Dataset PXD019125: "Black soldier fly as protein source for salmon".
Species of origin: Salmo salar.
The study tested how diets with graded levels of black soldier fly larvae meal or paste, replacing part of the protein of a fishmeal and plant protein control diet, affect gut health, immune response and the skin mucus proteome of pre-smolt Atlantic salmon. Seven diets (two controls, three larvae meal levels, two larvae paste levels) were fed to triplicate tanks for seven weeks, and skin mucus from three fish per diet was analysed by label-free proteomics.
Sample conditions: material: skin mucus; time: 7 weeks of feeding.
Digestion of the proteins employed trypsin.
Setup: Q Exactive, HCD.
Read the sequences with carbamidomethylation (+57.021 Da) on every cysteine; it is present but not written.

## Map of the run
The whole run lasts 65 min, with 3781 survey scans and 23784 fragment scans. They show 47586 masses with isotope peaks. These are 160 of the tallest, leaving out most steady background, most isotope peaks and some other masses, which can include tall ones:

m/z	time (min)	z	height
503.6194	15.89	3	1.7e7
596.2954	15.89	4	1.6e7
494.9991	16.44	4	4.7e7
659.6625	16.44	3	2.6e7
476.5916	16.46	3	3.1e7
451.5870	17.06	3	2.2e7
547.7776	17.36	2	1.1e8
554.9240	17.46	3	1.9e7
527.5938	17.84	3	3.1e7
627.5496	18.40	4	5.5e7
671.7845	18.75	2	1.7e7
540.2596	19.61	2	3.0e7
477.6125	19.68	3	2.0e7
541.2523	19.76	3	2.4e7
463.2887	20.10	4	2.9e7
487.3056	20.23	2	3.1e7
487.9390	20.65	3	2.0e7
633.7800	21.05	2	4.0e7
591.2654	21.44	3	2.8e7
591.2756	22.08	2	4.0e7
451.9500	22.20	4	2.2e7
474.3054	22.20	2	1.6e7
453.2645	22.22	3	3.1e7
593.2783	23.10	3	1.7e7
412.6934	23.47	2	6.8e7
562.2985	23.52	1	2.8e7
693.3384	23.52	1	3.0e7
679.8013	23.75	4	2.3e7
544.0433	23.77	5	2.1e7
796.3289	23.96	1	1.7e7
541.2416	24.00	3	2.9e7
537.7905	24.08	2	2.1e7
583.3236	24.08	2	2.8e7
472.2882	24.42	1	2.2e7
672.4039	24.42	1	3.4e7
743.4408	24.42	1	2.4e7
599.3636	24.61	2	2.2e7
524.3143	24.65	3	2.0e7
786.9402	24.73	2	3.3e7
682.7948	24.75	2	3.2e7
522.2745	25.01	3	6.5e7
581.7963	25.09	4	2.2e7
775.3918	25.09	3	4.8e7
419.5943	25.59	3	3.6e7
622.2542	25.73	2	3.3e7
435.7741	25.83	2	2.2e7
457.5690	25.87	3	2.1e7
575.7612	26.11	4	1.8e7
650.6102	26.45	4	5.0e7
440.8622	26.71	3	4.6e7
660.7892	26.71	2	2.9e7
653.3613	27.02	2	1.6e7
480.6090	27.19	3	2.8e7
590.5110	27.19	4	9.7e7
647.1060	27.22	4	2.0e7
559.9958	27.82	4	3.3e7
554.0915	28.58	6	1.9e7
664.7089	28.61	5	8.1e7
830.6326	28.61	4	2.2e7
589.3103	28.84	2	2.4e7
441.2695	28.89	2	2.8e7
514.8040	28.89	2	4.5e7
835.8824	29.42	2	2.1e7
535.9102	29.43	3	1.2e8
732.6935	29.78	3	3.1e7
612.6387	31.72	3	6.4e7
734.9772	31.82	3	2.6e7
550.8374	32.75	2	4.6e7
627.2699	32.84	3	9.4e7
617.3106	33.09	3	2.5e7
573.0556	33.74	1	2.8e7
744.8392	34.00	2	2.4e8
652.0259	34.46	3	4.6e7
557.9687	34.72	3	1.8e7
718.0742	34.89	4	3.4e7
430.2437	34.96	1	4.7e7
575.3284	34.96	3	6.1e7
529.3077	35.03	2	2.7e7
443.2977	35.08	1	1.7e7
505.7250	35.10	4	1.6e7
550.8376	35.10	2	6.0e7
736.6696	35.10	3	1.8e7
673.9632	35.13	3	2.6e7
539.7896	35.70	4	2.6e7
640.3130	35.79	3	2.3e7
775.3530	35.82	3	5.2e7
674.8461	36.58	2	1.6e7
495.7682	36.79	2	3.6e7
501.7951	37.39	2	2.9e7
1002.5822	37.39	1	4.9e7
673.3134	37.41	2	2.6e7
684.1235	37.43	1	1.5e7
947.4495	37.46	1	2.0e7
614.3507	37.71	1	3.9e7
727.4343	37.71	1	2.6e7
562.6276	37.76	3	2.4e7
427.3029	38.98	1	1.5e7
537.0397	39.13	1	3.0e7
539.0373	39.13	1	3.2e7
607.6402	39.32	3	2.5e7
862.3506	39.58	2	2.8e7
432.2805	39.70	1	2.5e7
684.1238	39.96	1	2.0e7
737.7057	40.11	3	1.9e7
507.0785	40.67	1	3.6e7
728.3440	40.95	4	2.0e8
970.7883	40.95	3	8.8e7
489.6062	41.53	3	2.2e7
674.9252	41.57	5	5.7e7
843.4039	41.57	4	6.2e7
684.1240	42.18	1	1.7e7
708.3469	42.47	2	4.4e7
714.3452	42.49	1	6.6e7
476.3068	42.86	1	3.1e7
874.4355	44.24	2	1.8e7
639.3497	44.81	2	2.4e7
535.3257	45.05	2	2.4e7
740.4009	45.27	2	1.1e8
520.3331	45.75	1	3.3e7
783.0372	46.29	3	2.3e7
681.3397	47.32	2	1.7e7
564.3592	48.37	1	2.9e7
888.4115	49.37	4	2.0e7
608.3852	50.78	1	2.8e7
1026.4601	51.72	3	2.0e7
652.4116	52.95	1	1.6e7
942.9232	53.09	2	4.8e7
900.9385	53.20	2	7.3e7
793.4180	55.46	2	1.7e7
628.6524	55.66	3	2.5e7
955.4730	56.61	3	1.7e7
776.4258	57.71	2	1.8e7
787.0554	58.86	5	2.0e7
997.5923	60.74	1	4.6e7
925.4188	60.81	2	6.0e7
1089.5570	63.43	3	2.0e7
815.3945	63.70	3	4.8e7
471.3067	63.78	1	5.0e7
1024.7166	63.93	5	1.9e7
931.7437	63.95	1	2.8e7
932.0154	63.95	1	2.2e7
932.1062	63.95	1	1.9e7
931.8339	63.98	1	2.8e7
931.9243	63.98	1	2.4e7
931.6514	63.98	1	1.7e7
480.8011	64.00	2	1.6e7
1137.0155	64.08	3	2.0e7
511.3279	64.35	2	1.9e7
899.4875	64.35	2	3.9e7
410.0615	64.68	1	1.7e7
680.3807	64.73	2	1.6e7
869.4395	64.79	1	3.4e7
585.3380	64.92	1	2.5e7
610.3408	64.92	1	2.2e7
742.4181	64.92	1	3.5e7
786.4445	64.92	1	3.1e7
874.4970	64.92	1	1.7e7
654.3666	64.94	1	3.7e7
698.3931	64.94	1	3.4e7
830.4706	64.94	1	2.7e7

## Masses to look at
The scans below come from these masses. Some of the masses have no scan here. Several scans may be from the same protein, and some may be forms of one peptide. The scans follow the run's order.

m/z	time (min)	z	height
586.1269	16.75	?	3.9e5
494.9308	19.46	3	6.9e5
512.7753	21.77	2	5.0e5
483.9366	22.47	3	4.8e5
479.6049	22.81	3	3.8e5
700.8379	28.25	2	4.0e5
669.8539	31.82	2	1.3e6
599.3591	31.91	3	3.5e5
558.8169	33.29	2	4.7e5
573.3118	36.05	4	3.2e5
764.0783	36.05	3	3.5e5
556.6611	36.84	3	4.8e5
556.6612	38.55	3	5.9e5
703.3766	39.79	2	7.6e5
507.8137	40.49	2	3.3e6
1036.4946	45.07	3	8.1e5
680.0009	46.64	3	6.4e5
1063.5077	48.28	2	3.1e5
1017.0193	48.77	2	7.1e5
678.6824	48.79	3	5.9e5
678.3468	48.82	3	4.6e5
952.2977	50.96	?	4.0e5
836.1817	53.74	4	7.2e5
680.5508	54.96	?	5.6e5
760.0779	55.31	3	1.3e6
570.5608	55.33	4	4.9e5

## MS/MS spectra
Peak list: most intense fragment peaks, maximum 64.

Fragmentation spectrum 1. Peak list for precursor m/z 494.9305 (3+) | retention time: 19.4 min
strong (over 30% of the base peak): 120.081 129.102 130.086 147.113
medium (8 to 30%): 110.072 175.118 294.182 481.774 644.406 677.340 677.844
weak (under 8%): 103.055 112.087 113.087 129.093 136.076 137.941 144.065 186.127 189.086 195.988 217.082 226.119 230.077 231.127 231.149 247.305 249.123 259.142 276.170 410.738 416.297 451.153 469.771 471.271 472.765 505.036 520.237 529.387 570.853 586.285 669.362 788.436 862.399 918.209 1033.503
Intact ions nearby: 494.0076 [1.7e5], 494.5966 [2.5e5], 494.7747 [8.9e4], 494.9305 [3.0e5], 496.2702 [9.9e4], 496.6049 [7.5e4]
Proposed peptide: KFEDVRNTPTFK via the M+1 peak 85%
Source protein: Tumor protein D52 (TPD52, B5XCG6)
Peak identities: y1 at 147.113 | y2 at 294.182 | y8^2 at 481.774 | y11^2 at 677.340 | b2 at 276.170 | b4 at 520.237 | y1-18 at 129.102 | y1-17 at 130.086 | y8-18^2 at 472.765 | b2-17 at 259.142 | b10-17^2 at 586.285 | int TF at 249.123 | immonium R-17 at 112.087 | immonium F at 120.081 | y11^2+i at 677.844

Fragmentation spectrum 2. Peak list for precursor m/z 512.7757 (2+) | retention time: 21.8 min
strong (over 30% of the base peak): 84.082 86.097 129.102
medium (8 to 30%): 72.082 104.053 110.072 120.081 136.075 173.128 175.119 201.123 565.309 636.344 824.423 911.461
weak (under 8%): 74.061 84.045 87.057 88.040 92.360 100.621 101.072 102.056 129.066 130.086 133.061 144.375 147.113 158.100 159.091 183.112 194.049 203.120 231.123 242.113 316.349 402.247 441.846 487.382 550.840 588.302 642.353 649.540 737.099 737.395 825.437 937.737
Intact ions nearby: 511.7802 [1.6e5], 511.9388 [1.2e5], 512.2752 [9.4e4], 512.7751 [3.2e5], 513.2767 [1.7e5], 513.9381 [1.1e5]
Proposed peptide: ISSTAYGGLR 99%
Source protein: Keratin, type I cytoskeletal 18 (LOC106583606, A0A1S3P782) (or a close relative)
Peak identities: y1 at 175.119 | y4 at 402.247 | y5 at 565.309 | y6 at 636.344 | y7 at 737.395 | y8 at 824.423 | y9 at 911.461 | b2 at 201.123 | b2-18 at 183.112 | a2 at 173.128 | immonium T at 74.061 | immonium L/I at 86.097 | immonium Y at 136.075

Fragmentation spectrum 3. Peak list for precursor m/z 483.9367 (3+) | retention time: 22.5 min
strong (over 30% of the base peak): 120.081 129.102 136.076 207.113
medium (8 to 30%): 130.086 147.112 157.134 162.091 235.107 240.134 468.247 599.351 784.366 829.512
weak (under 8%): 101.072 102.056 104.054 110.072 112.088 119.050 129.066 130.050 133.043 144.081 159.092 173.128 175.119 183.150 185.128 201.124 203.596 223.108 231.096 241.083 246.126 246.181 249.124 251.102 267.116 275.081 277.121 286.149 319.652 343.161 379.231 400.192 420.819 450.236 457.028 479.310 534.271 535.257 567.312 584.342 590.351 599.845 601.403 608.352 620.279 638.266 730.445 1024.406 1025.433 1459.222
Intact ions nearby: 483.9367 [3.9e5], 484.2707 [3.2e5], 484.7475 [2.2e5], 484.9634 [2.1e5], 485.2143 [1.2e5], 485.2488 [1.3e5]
Proposed peptide: SFEEKVENLKVK 99%
Source protein: a variant or close relative of Tumor protein D52 (TPD52, B5XCG6)
Peak identities: y1 at 147.112 | y2 at 246.181 | y5 at 601.403 | y6 at 730.445 | y7 at 829.512 | y8^2 at 479.310 | y10^2 at 608.352 | b2 at 235.107 | y1-18 at 129.102 | y1-17 at 130.086 | y10-18^2 at 599.351 | a2 at 207.113 | int VEN at 343.161 | immonium E at 102.056 | immonium F at 120.081

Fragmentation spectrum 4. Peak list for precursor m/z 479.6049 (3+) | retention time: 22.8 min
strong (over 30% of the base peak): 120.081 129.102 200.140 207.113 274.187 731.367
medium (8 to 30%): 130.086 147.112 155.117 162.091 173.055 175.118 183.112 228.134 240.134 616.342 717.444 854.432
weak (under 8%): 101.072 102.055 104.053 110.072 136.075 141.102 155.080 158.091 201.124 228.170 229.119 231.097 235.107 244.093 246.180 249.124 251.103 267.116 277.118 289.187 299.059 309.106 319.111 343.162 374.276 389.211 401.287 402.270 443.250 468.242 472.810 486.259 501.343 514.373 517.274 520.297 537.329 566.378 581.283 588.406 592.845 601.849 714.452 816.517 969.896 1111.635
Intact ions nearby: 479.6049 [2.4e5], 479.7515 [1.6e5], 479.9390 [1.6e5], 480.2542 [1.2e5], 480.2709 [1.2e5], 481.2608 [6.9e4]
Proposed peptide: SFEEKVETLKVK 99%
Source protein: Tumor protein D52 (TPD52, B5XCG6)
Peak identities: y1 at 147.112 | y2 at 246.180 | y3 at 374.276 | y5 at 588.406 | y6 at 717.444 | y7 at 816.517 | y8^2 at 472.810 | y9^2 at 537.329 | y10^2 at 601.849 | b2 at 235.107 | y1-18 at 129.102 | y1-17 at 130.086 | y2-18 at 228.170 | y10-18^2 at 592.845 | a2 at 207.113 | int VETL at 443.250 | immonium E at 102.055 | immonium F at 120.081
Looks chimeric with: NLDVQDVR [z=2] - y1 at 175.118 | b2 at 228.134 | y2 at 274.187 | b3 at 343.162 | y3 at 389.211 | y4 at 517.274 | y5 at 616.342 | y6 at 731.367

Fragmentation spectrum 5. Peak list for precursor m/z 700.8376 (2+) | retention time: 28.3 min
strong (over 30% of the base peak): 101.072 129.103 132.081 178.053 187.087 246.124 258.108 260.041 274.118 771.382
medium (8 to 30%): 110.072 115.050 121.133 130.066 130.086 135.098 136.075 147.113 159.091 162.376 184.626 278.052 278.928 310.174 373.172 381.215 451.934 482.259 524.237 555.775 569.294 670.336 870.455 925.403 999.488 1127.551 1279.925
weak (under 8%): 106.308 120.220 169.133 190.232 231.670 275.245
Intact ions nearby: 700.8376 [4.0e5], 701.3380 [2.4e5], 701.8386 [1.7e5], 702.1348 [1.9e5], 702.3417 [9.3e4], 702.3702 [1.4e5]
Proposed peptide: SWQEVTTSTAYK 99%
Source protein: Tumor protein D52 (TPD52, B5XCG6)
Peak identities: y1 at 147.113 | y2 at 310.174 | y3 at 381.215 | y4 at 482.259 | y5 at 569.294 | y6 at 670.336 | y7 at 771.382 | y8 at 870.455 | y9 at 999.488 | y10 at 1127.551 | b2 at 274.118 | y1-18 at 129.103 | y1-17 at 130.086 | y10-17^2 at 555.775 | a2 at 246.124 | int QE at 258.108 | immonium Q at 101.072 | immonium Y at 136.075 | immonium W at 159.091

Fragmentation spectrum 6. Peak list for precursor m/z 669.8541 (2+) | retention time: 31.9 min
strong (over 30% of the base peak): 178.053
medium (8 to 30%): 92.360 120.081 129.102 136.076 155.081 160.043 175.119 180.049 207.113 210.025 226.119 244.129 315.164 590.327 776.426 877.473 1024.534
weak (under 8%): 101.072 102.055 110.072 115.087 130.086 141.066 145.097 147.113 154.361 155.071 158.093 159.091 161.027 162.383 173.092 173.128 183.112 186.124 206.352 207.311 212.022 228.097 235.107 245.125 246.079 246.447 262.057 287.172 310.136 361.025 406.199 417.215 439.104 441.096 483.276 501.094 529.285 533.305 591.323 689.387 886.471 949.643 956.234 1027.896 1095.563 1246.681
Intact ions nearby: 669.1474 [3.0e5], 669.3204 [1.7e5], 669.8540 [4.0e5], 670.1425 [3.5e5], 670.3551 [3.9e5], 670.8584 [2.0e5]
Proposed peptide: ATAAFTSVGSAISR 99%
Source protein: Tumor protein D52 (TPD52, B5XCG6)
Peak identities: y1 at 175.119 | y5 at 533.305 | y6 at 590.327 | y7 at 689.387 | y8 at 776.426 | y9 at 877.473 | y10 at 1024.534 | y11 at 1095.563 | b2 at 173.092 | b3 at 244.129 | b4 at 315.164 | y1-17 at 158.093 | y2-17 at 245.125 | b2-18 at 155.081 | b3-18 at 226.119 | a2 at 145.097 | a4 at 287.172 | immonium F at 120.081

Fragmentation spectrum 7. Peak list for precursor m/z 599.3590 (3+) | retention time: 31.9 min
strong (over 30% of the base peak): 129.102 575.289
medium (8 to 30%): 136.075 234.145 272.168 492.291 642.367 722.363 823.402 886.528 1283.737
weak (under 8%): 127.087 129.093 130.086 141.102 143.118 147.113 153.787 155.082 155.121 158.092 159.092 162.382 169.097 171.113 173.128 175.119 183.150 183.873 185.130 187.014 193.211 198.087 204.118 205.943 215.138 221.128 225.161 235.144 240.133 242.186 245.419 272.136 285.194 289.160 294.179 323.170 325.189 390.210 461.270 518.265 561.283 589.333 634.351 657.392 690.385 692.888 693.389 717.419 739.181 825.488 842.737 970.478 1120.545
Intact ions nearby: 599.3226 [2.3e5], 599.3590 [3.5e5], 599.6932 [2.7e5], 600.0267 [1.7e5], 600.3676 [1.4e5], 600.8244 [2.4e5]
Proposed peptide: KLGITPLNELKQNLSK 50%; else KLGITPLNELKQNISK 50%
Source protein: Tumor protein D52 (TPD52, B5XCG6)
Peak identities, taking the likeliest candidate: y1 at 147.113 | y2 at 234.145 | y4 at 461.270 | y5 at 589.333 | y6 at 717.419 | y11 at 1283.737 | y11^2 at 642.367 | y12^2 at 692.888 | b2 at 242.186 | b15^2 at 825.488 | y1-18 at 129.102 | y1-17 at 130.086 | b2-17 at 225.161 | b3-18^2 at 141.102 | y12^2+i at 693.389
Looks chimeric with: LKVASSAPAFTFGQTNR [z=3] - y1 at 175.119 | y2 at 289.160 | y3 at 390.210 | y4 at 518.265 | y5 at 575.289 | b7 at 657.392 | y7 at 823.402 | y8 at 970.478

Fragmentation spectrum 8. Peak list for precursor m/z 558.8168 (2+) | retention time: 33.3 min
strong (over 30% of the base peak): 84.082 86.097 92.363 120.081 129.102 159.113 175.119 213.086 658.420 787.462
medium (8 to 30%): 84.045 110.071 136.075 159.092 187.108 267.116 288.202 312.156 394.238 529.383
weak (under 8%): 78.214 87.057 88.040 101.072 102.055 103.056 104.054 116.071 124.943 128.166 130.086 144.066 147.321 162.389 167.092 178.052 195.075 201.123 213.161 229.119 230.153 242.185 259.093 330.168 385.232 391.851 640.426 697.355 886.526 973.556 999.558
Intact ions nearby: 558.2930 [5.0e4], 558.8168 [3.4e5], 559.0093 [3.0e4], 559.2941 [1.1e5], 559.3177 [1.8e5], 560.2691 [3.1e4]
Proposed peptide: [Acetyl]-TSVEELKLR 95%
Source protein: Ubiquitin-like modifier-activating enzyme 5 (LOC106590118, A0A1S3Q8B9)
Peak identities: y1 at 175.119 | y2 at 288.202 | y4 at 529.383 | y5 at 658.420 | y6 at 787.462 | y6^2 at 394.238 | y7 at 886.526 | y8 at 973.556 | b1 at 144.066 | b3 at 330.168 | y5-18 at 640.426 | y6-18^2 at 385.232 | b2-18 at 213.086 | b3-18 at 312.156 | a1 at 116.071 | int SV-28 at 159.113 | int SV at 187.108 | int VE-28 at 201.123 | int VE at 229.119 | int LK at 242.185 | int EE at 259.093 | immonium E-18 at 84.045 | immonium K-17 at 84.082 | immonium L/I at 86.097 | immonium E at 102.055

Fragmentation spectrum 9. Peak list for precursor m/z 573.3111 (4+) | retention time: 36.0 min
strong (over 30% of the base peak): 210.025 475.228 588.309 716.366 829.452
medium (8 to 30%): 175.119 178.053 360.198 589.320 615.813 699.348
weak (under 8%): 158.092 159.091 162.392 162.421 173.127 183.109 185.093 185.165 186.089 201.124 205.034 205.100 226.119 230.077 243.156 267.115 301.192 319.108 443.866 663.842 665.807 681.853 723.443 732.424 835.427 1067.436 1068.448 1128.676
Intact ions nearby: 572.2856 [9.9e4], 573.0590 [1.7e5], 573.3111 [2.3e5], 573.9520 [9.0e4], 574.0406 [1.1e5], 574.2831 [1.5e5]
Proposed peptide: KKVFDATADNASLVLQIDNAR via the M+1 peak 90%
Source protein: Keratin, type I cytoskeletal 18 (LOC106583606, A0A1S3P782) (or a close relative)
Peak identities: y1 at 175.119 | y3 at 360.198 | y4 at 475.228 | y5 at 588.309 | y6 at 716.366 | y7 at 829.452 | y1-17 at 158.092 | y6-17 at 699.348 | b12-18^2 at 615.813 | int SL-28 at 173.127 | int NA at 186.089 | int SL at 201.124 | int DN at 230.077

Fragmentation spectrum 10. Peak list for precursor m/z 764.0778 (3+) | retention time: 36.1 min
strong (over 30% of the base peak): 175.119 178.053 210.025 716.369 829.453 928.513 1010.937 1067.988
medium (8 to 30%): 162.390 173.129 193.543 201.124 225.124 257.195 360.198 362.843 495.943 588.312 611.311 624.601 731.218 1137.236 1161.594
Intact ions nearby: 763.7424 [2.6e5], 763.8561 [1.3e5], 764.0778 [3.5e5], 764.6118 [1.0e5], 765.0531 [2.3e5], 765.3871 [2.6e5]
Proposed peptide: KKVFDATADNASLVLQIDNAR via the M+1 peak 90%
Source protein: Keratin, type I cytoskeletal 18 (LOC106583606, A0A1S3P782) (or a close relative)
Peak identities: y1 at 175.119 | y3 at 360.198 | y5 at 588.312 | y6 at 716.369 | y7 at 829.453 | y8 at 928.513 | b2 at 257.195 | b11 at 1161.594 | int SL-28 at 173.129 | int SL at 201.124

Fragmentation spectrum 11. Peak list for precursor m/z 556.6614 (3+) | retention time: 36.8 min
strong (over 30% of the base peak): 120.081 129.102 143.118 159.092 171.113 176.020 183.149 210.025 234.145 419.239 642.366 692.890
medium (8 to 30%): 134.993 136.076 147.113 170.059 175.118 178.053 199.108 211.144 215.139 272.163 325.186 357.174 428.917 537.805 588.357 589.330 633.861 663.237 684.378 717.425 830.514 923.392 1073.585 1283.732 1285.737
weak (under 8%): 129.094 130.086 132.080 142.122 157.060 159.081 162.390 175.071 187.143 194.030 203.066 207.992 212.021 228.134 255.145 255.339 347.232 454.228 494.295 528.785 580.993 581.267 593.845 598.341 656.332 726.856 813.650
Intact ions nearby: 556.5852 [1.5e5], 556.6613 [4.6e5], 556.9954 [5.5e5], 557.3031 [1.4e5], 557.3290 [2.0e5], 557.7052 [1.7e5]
Proposed peptide: LGITPLNELKQNLSK 50%; else LGITPLNELKQNISK 50%
Source protein: Tumor protein D52 (TPD52, B5XCG6)
Peak identities, taking the likeliest candidate: y1 at 147.113 | y2 at 234.145 | y3 at 347.232 | y5 at 589.330 | y6 at 717.425 | y7 at 830.514 | y9 at 1073.585 | y10^2 at 593.845 | y11 at 1283.732 | y11^2 at 642.366 | y12^2 at 692.890 | b2 at 171.113 | y1-18 at 129.102 | y1-17 at 130.086 | y9-17^2 at 528.785 | y11-17^2 at 633.861 | y12-17^2 at 684.378 | a2 at 143.118 | int GIT at 272.163 | int PLN at 325.186 | int LNE at 357.174 | int PLNE at 454.228

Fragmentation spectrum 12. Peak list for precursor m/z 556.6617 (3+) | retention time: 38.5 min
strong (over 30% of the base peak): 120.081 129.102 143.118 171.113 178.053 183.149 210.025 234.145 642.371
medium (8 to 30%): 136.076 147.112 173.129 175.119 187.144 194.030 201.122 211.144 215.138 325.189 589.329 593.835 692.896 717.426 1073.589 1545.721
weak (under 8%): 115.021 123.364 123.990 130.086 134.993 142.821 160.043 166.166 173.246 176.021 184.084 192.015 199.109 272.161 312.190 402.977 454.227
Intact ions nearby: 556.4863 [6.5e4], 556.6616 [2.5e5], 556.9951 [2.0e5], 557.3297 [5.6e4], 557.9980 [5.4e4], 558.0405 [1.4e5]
Proposed peptide: LGITPLNELKQNLSK 50%; else LGITPLNELKQNISK 50%
Source protein: Tumor protein D52 (TPD52, B5XCG6)
Peak identities, taking the likeliest candidate: y1 at 147.112 | y2 at 234.145 | y5 at 589.329 | y6 at 717.426 | y9 at 1073.589 | y11^2 at 642.371 | y12^2 at 692.896 | b2 at 171.113 | y1-18 at 129.102 | y1-17 at 130.086 | a2 at 143.118 | int LS-28 at 173.129 | int PL-28 at 183.149 | int IT-28 at 187.144 | int TP at 199.109 | int LS at 201.122 | int PL at 211.144 | int IT at 215.138 | int GIT at 272.161 | int ITP at 312.190 | int PLN at 325.189 | int PLNE at 454.227

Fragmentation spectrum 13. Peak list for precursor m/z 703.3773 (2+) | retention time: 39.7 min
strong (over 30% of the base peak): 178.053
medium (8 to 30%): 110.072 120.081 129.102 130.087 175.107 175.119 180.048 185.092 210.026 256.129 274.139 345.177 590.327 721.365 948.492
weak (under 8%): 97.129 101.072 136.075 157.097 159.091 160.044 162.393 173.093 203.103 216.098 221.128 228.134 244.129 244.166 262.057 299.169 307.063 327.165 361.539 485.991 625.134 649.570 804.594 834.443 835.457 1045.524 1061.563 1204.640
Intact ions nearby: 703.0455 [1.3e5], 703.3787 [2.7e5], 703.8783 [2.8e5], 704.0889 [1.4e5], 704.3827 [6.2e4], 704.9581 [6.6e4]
Proposed peptide: TTAALNIMGSAISR 99%
Source protein: a variant or close relative of Tumor protein D52 (TPD52, B5XCG6)
Peak identities: y1 at 175.119 | y6 at 590.327 | y7 at 721.365 | y8 at 834.443 | y9 at 948.492 | y10 at 1061.563 | b2 at 203.103 | b3 at 274.139 | b4 at 345.177 | b2-18 at 185.092 | b3-18 at 256.129 | b4-18 at 327.165 | a2 at 175.107 | int GSA at 216.098 | int TAA at 244.129 | int ALN at 299.169

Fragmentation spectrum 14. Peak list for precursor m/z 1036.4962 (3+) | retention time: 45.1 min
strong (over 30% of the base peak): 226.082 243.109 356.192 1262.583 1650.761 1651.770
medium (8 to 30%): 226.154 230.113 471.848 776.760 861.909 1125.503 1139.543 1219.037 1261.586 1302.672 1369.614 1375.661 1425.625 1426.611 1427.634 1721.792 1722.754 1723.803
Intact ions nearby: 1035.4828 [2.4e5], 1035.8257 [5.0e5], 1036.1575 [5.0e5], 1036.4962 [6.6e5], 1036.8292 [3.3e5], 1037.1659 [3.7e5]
Proposed peptide: NQITQSGVQVDVDAPKGQDMSLVMEEMR via the M+2 peak 90%
Source protein: Keratin, type I cytoskeletal 18 (LOC106583606, A0A1S3P782) (or a close relative)
Peak identities: y9 at 1125.503 | y12 at 1425.625 | y14 at 1650.761 | y15 at 1721.792 | y20^2 at 1139.543 | y25^2 at 1375.661 | b2 at 243.109 | b3 at 356.192 | b2-17 at 226.082 | int PK at 226.154 | int TQ at 230.113 | y14+i at 1651.770

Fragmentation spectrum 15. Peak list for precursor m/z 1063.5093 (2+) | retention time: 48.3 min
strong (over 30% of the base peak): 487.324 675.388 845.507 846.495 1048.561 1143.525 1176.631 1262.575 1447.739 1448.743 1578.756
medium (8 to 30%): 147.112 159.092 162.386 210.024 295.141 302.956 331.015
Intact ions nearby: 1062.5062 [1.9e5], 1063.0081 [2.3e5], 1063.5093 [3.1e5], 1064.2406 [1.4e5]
Proposed peptide: VSGGGMGMGGGTGAAMGLGMGGLIK via the M+2 peak 90%
Source protein: Keratin, type I cytoskeletal 18 (LOC106583606, A0A1S3P782) (or a close relative)
Peak identities: y1 at 147.112 | y5 at 487.324 | y7 at 675.388 | y9 at 845.507 | y17 at 1447.739 | y18 at 1578.756 | y17+i at 1448.743

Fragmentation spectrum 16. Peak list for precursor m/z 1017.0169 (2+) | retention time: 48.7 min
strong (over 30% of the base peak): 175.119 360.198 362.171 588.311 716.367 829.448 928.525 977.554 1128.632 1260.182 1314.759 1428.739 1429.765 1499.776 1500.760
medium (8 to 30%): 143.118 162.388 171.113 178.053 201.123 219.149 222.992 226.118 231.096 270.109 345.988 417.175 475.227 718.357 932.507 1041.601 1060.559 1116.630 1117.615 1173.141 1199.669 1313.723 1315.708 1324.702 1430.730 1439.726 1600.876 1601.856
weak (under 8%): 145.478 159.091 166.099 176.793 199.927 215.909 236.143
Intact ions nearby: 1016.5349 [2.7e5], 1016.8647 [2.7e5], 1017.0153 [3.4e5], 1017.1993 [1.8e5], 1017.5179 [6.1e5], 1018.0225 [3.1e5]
Proposed peptide: VFDATADNASLVLQIDNAR 99%
Source protein: Keratin, type I cytoskeletal 18 (LOC106583606, A0A1S3P782) (or a close relative)
Peak identities: y1 at 175.119 | y3 at 360.198 | y4 at 475.227 | y5 at 588.311 | y6 at 716.367 | y7 at 829.448 | y8 at 928.525 | y9 at 1041.601 | y10 at 1128.632 | y11 at 1199.669 | y12 at 1313.723 | y13 at 1428.739 | y14 at 1499.776 | b3 at 362.171 | a2 at 219.149 | int SL at 201.123

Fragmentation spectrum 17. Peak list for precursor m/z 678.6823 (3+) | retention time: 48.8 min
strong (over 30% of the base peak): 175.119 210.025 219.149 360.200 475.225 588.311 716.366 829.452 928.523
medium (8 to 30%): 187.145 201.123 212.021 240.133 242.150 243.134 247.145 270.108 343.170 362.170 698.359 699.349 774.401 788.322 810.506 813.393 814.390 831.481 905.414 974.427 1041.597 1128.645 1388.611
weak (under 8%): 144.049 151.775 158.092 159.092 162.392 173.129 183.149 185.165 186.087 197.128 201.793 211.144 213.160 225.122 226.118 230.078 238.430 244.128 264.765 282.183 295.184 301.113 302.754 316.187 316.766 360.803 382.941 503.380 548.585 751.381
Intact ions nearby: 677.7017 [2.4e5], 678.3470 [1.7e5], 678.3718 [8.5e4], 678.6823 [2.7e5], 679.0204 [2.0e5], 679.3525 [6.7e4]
Proposed peptide: VFDATADNASLVLQIDNAR via the M+1 peak 99%
Source protein: Keratin, type I cytoskeletal 18 (LOC106583606, A0A1S3P782) (or a close relative)
Peak identities: y1 at 175.119 | y3 at 360.200 | y4 at 475.225 | y5 at 588.311 | y6 at 716.366 | y7 at 829.452 | y8 at 928.523 | y9 at 1041.597 | y10 at 1128.645 | b2 at 247.145 | b3 at 362.170 | b9 at 905.414 | y1-17 at 158.092 | y3-17 at 343.170 | y6-18 at 698.359 | y6-17 at 699.349 | b10-18 at 974.427 | a2 at 219.149 | int SL-28 at 173.129 | int LV-28 at 185.165 | int NA at 186.087 | int SL at 201.123 | int LV at 213.160 | int ATA-18 at 226.118 | int DN at 230.078 | int LQ at 242.150 | int ATA at 244.128 | int ADN at 301.113

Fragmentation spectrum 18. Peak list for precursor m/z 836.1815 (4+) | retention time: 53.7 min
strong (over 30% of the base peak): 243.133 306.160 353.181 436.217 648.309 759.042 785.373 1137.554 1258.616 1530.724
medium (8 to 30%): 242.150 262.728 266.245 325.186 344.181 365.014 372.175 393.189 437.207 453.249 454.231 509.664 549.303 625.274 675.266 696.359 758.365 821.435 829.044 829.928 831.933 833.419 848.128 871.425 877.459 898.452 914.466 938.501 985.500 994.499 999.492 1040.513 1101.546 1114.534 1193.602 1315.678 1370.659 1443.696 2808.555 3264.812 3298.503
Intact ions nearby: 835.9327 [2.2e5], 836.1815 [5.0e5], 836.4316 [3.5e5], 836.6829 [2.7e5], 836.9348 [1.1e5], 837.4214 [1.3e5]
Proposed peptide: QLQTLEIELASQQSLKSSLEDTLHNVEMR via the M+1 peak 80%; else QLQTLEIELASQQ[Deamidated]SLKSSLEDTLHNVEMR 10%
Source protein: Keratin, type I cytoskeletal 18 (LOC106583606, A0A1S3P782) (or a close relative)
Peak identities, taking the likeliest candidate: y2 at 306.160 | y5 at 648.309 | y6 at 785.373 | y6^2 at 393.189 | y7 at 898.452 | y8 at 999.492 | y9 at 1114.534 | y9^3 at 372.175 | y12 at 1443.696 | y13 at 1530.724 | y14^2 at 829.928 | y19^2 at 1101.546 | y20^3 at 758.365 | y21^2 at 1193.602 | b2 at 242.150 | y15-18^2 at 877.459 | y17-17^2 at 985.500 | y24-17^2 at 1370.659 | b3-17 at 353.181 | b4-18 at 453.249 | b4-17 at 454.231 | b6-17 at 696.359 | b8-17 at 938.501 | int LE at 243.133 | int TLE at 344.181

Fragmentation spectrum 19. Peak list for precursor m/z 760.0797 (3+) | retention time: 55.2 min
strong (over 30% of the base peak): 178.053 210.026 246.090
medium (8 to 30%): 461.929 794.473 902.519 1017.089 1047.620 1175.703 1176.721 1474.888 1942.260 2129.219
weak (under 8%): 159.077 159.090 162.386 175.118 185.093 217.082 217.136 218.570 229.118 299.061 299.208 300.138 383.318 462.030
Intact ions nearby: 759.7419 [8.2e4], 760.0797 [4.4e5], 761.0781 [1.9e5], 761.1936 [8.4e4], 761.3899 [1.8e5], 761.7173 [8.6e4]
Proposed peptide: MNVESEIEAVKEELIFLRK via the M+1 peak 90%
Source protein: Keratin, type I cytoskeletal 18 (LOC106583606, A0A1S3P782) (or a close relative)
Peak identities: y8 at 1047.620 | y9 at 1175.703 | y12 at 1474.888 | y13^2 at 794.473 | y15^2 at 902.519 | b2 at 246.090 | int AVK at 299.208

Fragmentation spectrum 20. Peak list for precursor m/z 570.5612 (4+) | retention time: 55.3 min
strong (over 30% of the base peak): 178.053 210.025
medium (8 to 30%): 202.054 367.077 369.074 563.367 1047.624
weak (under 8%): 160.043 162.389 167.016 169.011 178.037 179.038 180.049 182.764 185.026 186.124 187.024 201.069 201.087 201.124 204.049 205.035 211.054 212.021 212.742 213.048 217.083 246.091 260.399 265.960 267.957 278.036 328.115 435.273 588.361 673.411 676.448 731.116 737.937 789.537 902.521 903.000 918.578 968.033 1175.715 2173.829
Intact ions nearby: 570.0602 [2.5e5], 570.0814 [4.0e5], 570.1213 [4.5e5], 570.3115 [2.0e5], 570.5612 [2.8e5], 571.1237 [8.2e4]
Proposed peptide: MNVESEIEAVKEELIFLRK via the M+2 peak 99%
Source protein: Keratin, type I cytoskeletal 18 (LOC106583606, A0A1S3P782) (or a close relative)
Peak identities: y4 at 563.367 | y5 at 676.448 | y6 at 789.537 | y7 at 918.578 | y8 at 1047.624 | y9 at 1175.715 | y9^2 at 588.361 | y11^2 at 673.411 | y12^2 at 737.937 | y15^2 at 902.521 | b2 at 246.091

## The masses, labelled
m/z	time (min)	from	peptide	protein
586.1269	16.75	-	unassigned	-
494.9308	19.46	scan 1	KFEDVRNTPTFK via the M+1 peak	TPD52
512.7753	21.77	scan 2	ISSTAYGGLR	Keratin, type I cytoskeletal 18 (A0A1S3P782) (or a close relative)
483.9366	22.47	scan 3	SFEEKVENLKVK	a variant or close relative of TPD52
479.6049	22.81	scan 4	SFEEKVETLKVK	TPD52
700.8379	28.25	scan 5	SWQEVTTSTAYK	TPD52
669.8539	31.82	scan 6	ATAAFTSVGSAISR	TPD52
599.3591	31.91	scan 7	KLGITPLNELKQNLSK (I or L uncertain)	TPD52
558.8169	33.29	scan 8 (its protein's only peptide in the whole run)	[Acetyl]-TSVEELKLR	Ubiquitin-like modifier-activating enzyme 5 (A0A1S3Q8B9) (rests on one peptide)
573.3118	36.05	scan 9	KKVFDATADNASLVLQIDNAR via the M+1 peak	Keratin, type I cytoskeletal 18 (A0A1S3P782) (or a close relative)
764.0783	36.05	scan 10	KKVFDATADNASLVLQIDNAR via the M+1 peak	Keratin, type I cytoskeletal 18 (A0A1S3P782) (or a close relative)
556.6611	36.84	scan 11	LGITPLNELKQNLSK (I or L uncertain)	TPD52
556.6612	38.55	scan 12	LGITPLNELKQNLSK (I or L uncertain)	TPD52
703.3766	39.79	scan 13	TTAALNIMGSAISR	a variant or close relative of TPD52
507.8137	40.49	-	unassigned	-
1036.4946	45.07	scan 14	NQITQSGVQVDVDAPKGQDMSLVMEEMR via the M+2 peak	Keratin, type I cytoskeletal 18 (A0A1S3P782) (or a close relative)
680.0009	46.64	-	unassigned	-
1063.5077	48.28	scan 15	VSGGGMGMGGGTGAAMGLGMGGLIK via the M+2 peak	Keratin, type I cytoskeletal 18 (A0A1S3P782) (or a close relative)
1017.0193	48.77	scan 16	VFDATADNASLVLQIDNAR	Keratin, type I cytoskeletal 18 (A0A1S3P782) (or a close relative)
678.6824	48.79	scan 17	VFDATADNASLVLQIDNAR via the M+1 peak	Keratin, type I cytoskeletal 18 (A0A1S3P782) (or a close relative)
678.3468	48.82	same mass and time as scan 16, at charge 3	VFDATADNASLVLQIDNAR	Keratin, type I cytoskeletal 18 (A0A1S3P782) (or a close relative)
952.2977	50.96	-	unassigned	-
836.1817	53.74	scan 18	QLQTLEIELASQQSLKSSLEDTLHNVEMR via the M+1 peak (uncertain)	Keratin, type I cytoskeletal 18 (A0A1S3P782) (or a close relative)
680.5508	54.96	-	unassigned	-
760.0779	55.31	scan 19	MNVESEIEAVKEELIFLRK via the M+1 peak	Keratin, type I cytoskeletal 18 (A0A1S3P782) (or a close relative)
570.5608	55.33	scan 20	MNVESEIEAVKEELIFLRK via the M+2 peak	Keratin, type I cytoskeletal 18 (A0A1S3P782) (or a close relative)

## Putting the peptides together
- Scans 1, 3, 4, 5, 6, 7, 11, 12 and 13: 8 peptides of Tumor protein D52 (TPD52, B5XCG6) or of its close relatives.
- Scans 2, 9, 10, 14, 15, 16, 17, 18, 19 and 20: 7 peptides of Keratin, type I cytoskeletal 18 (LOC106583606, A0A1S3P782). These scans cover residues 37-46, 63-87, 160-180, 219-237, 248-275 and 324-352 of its 422 residues.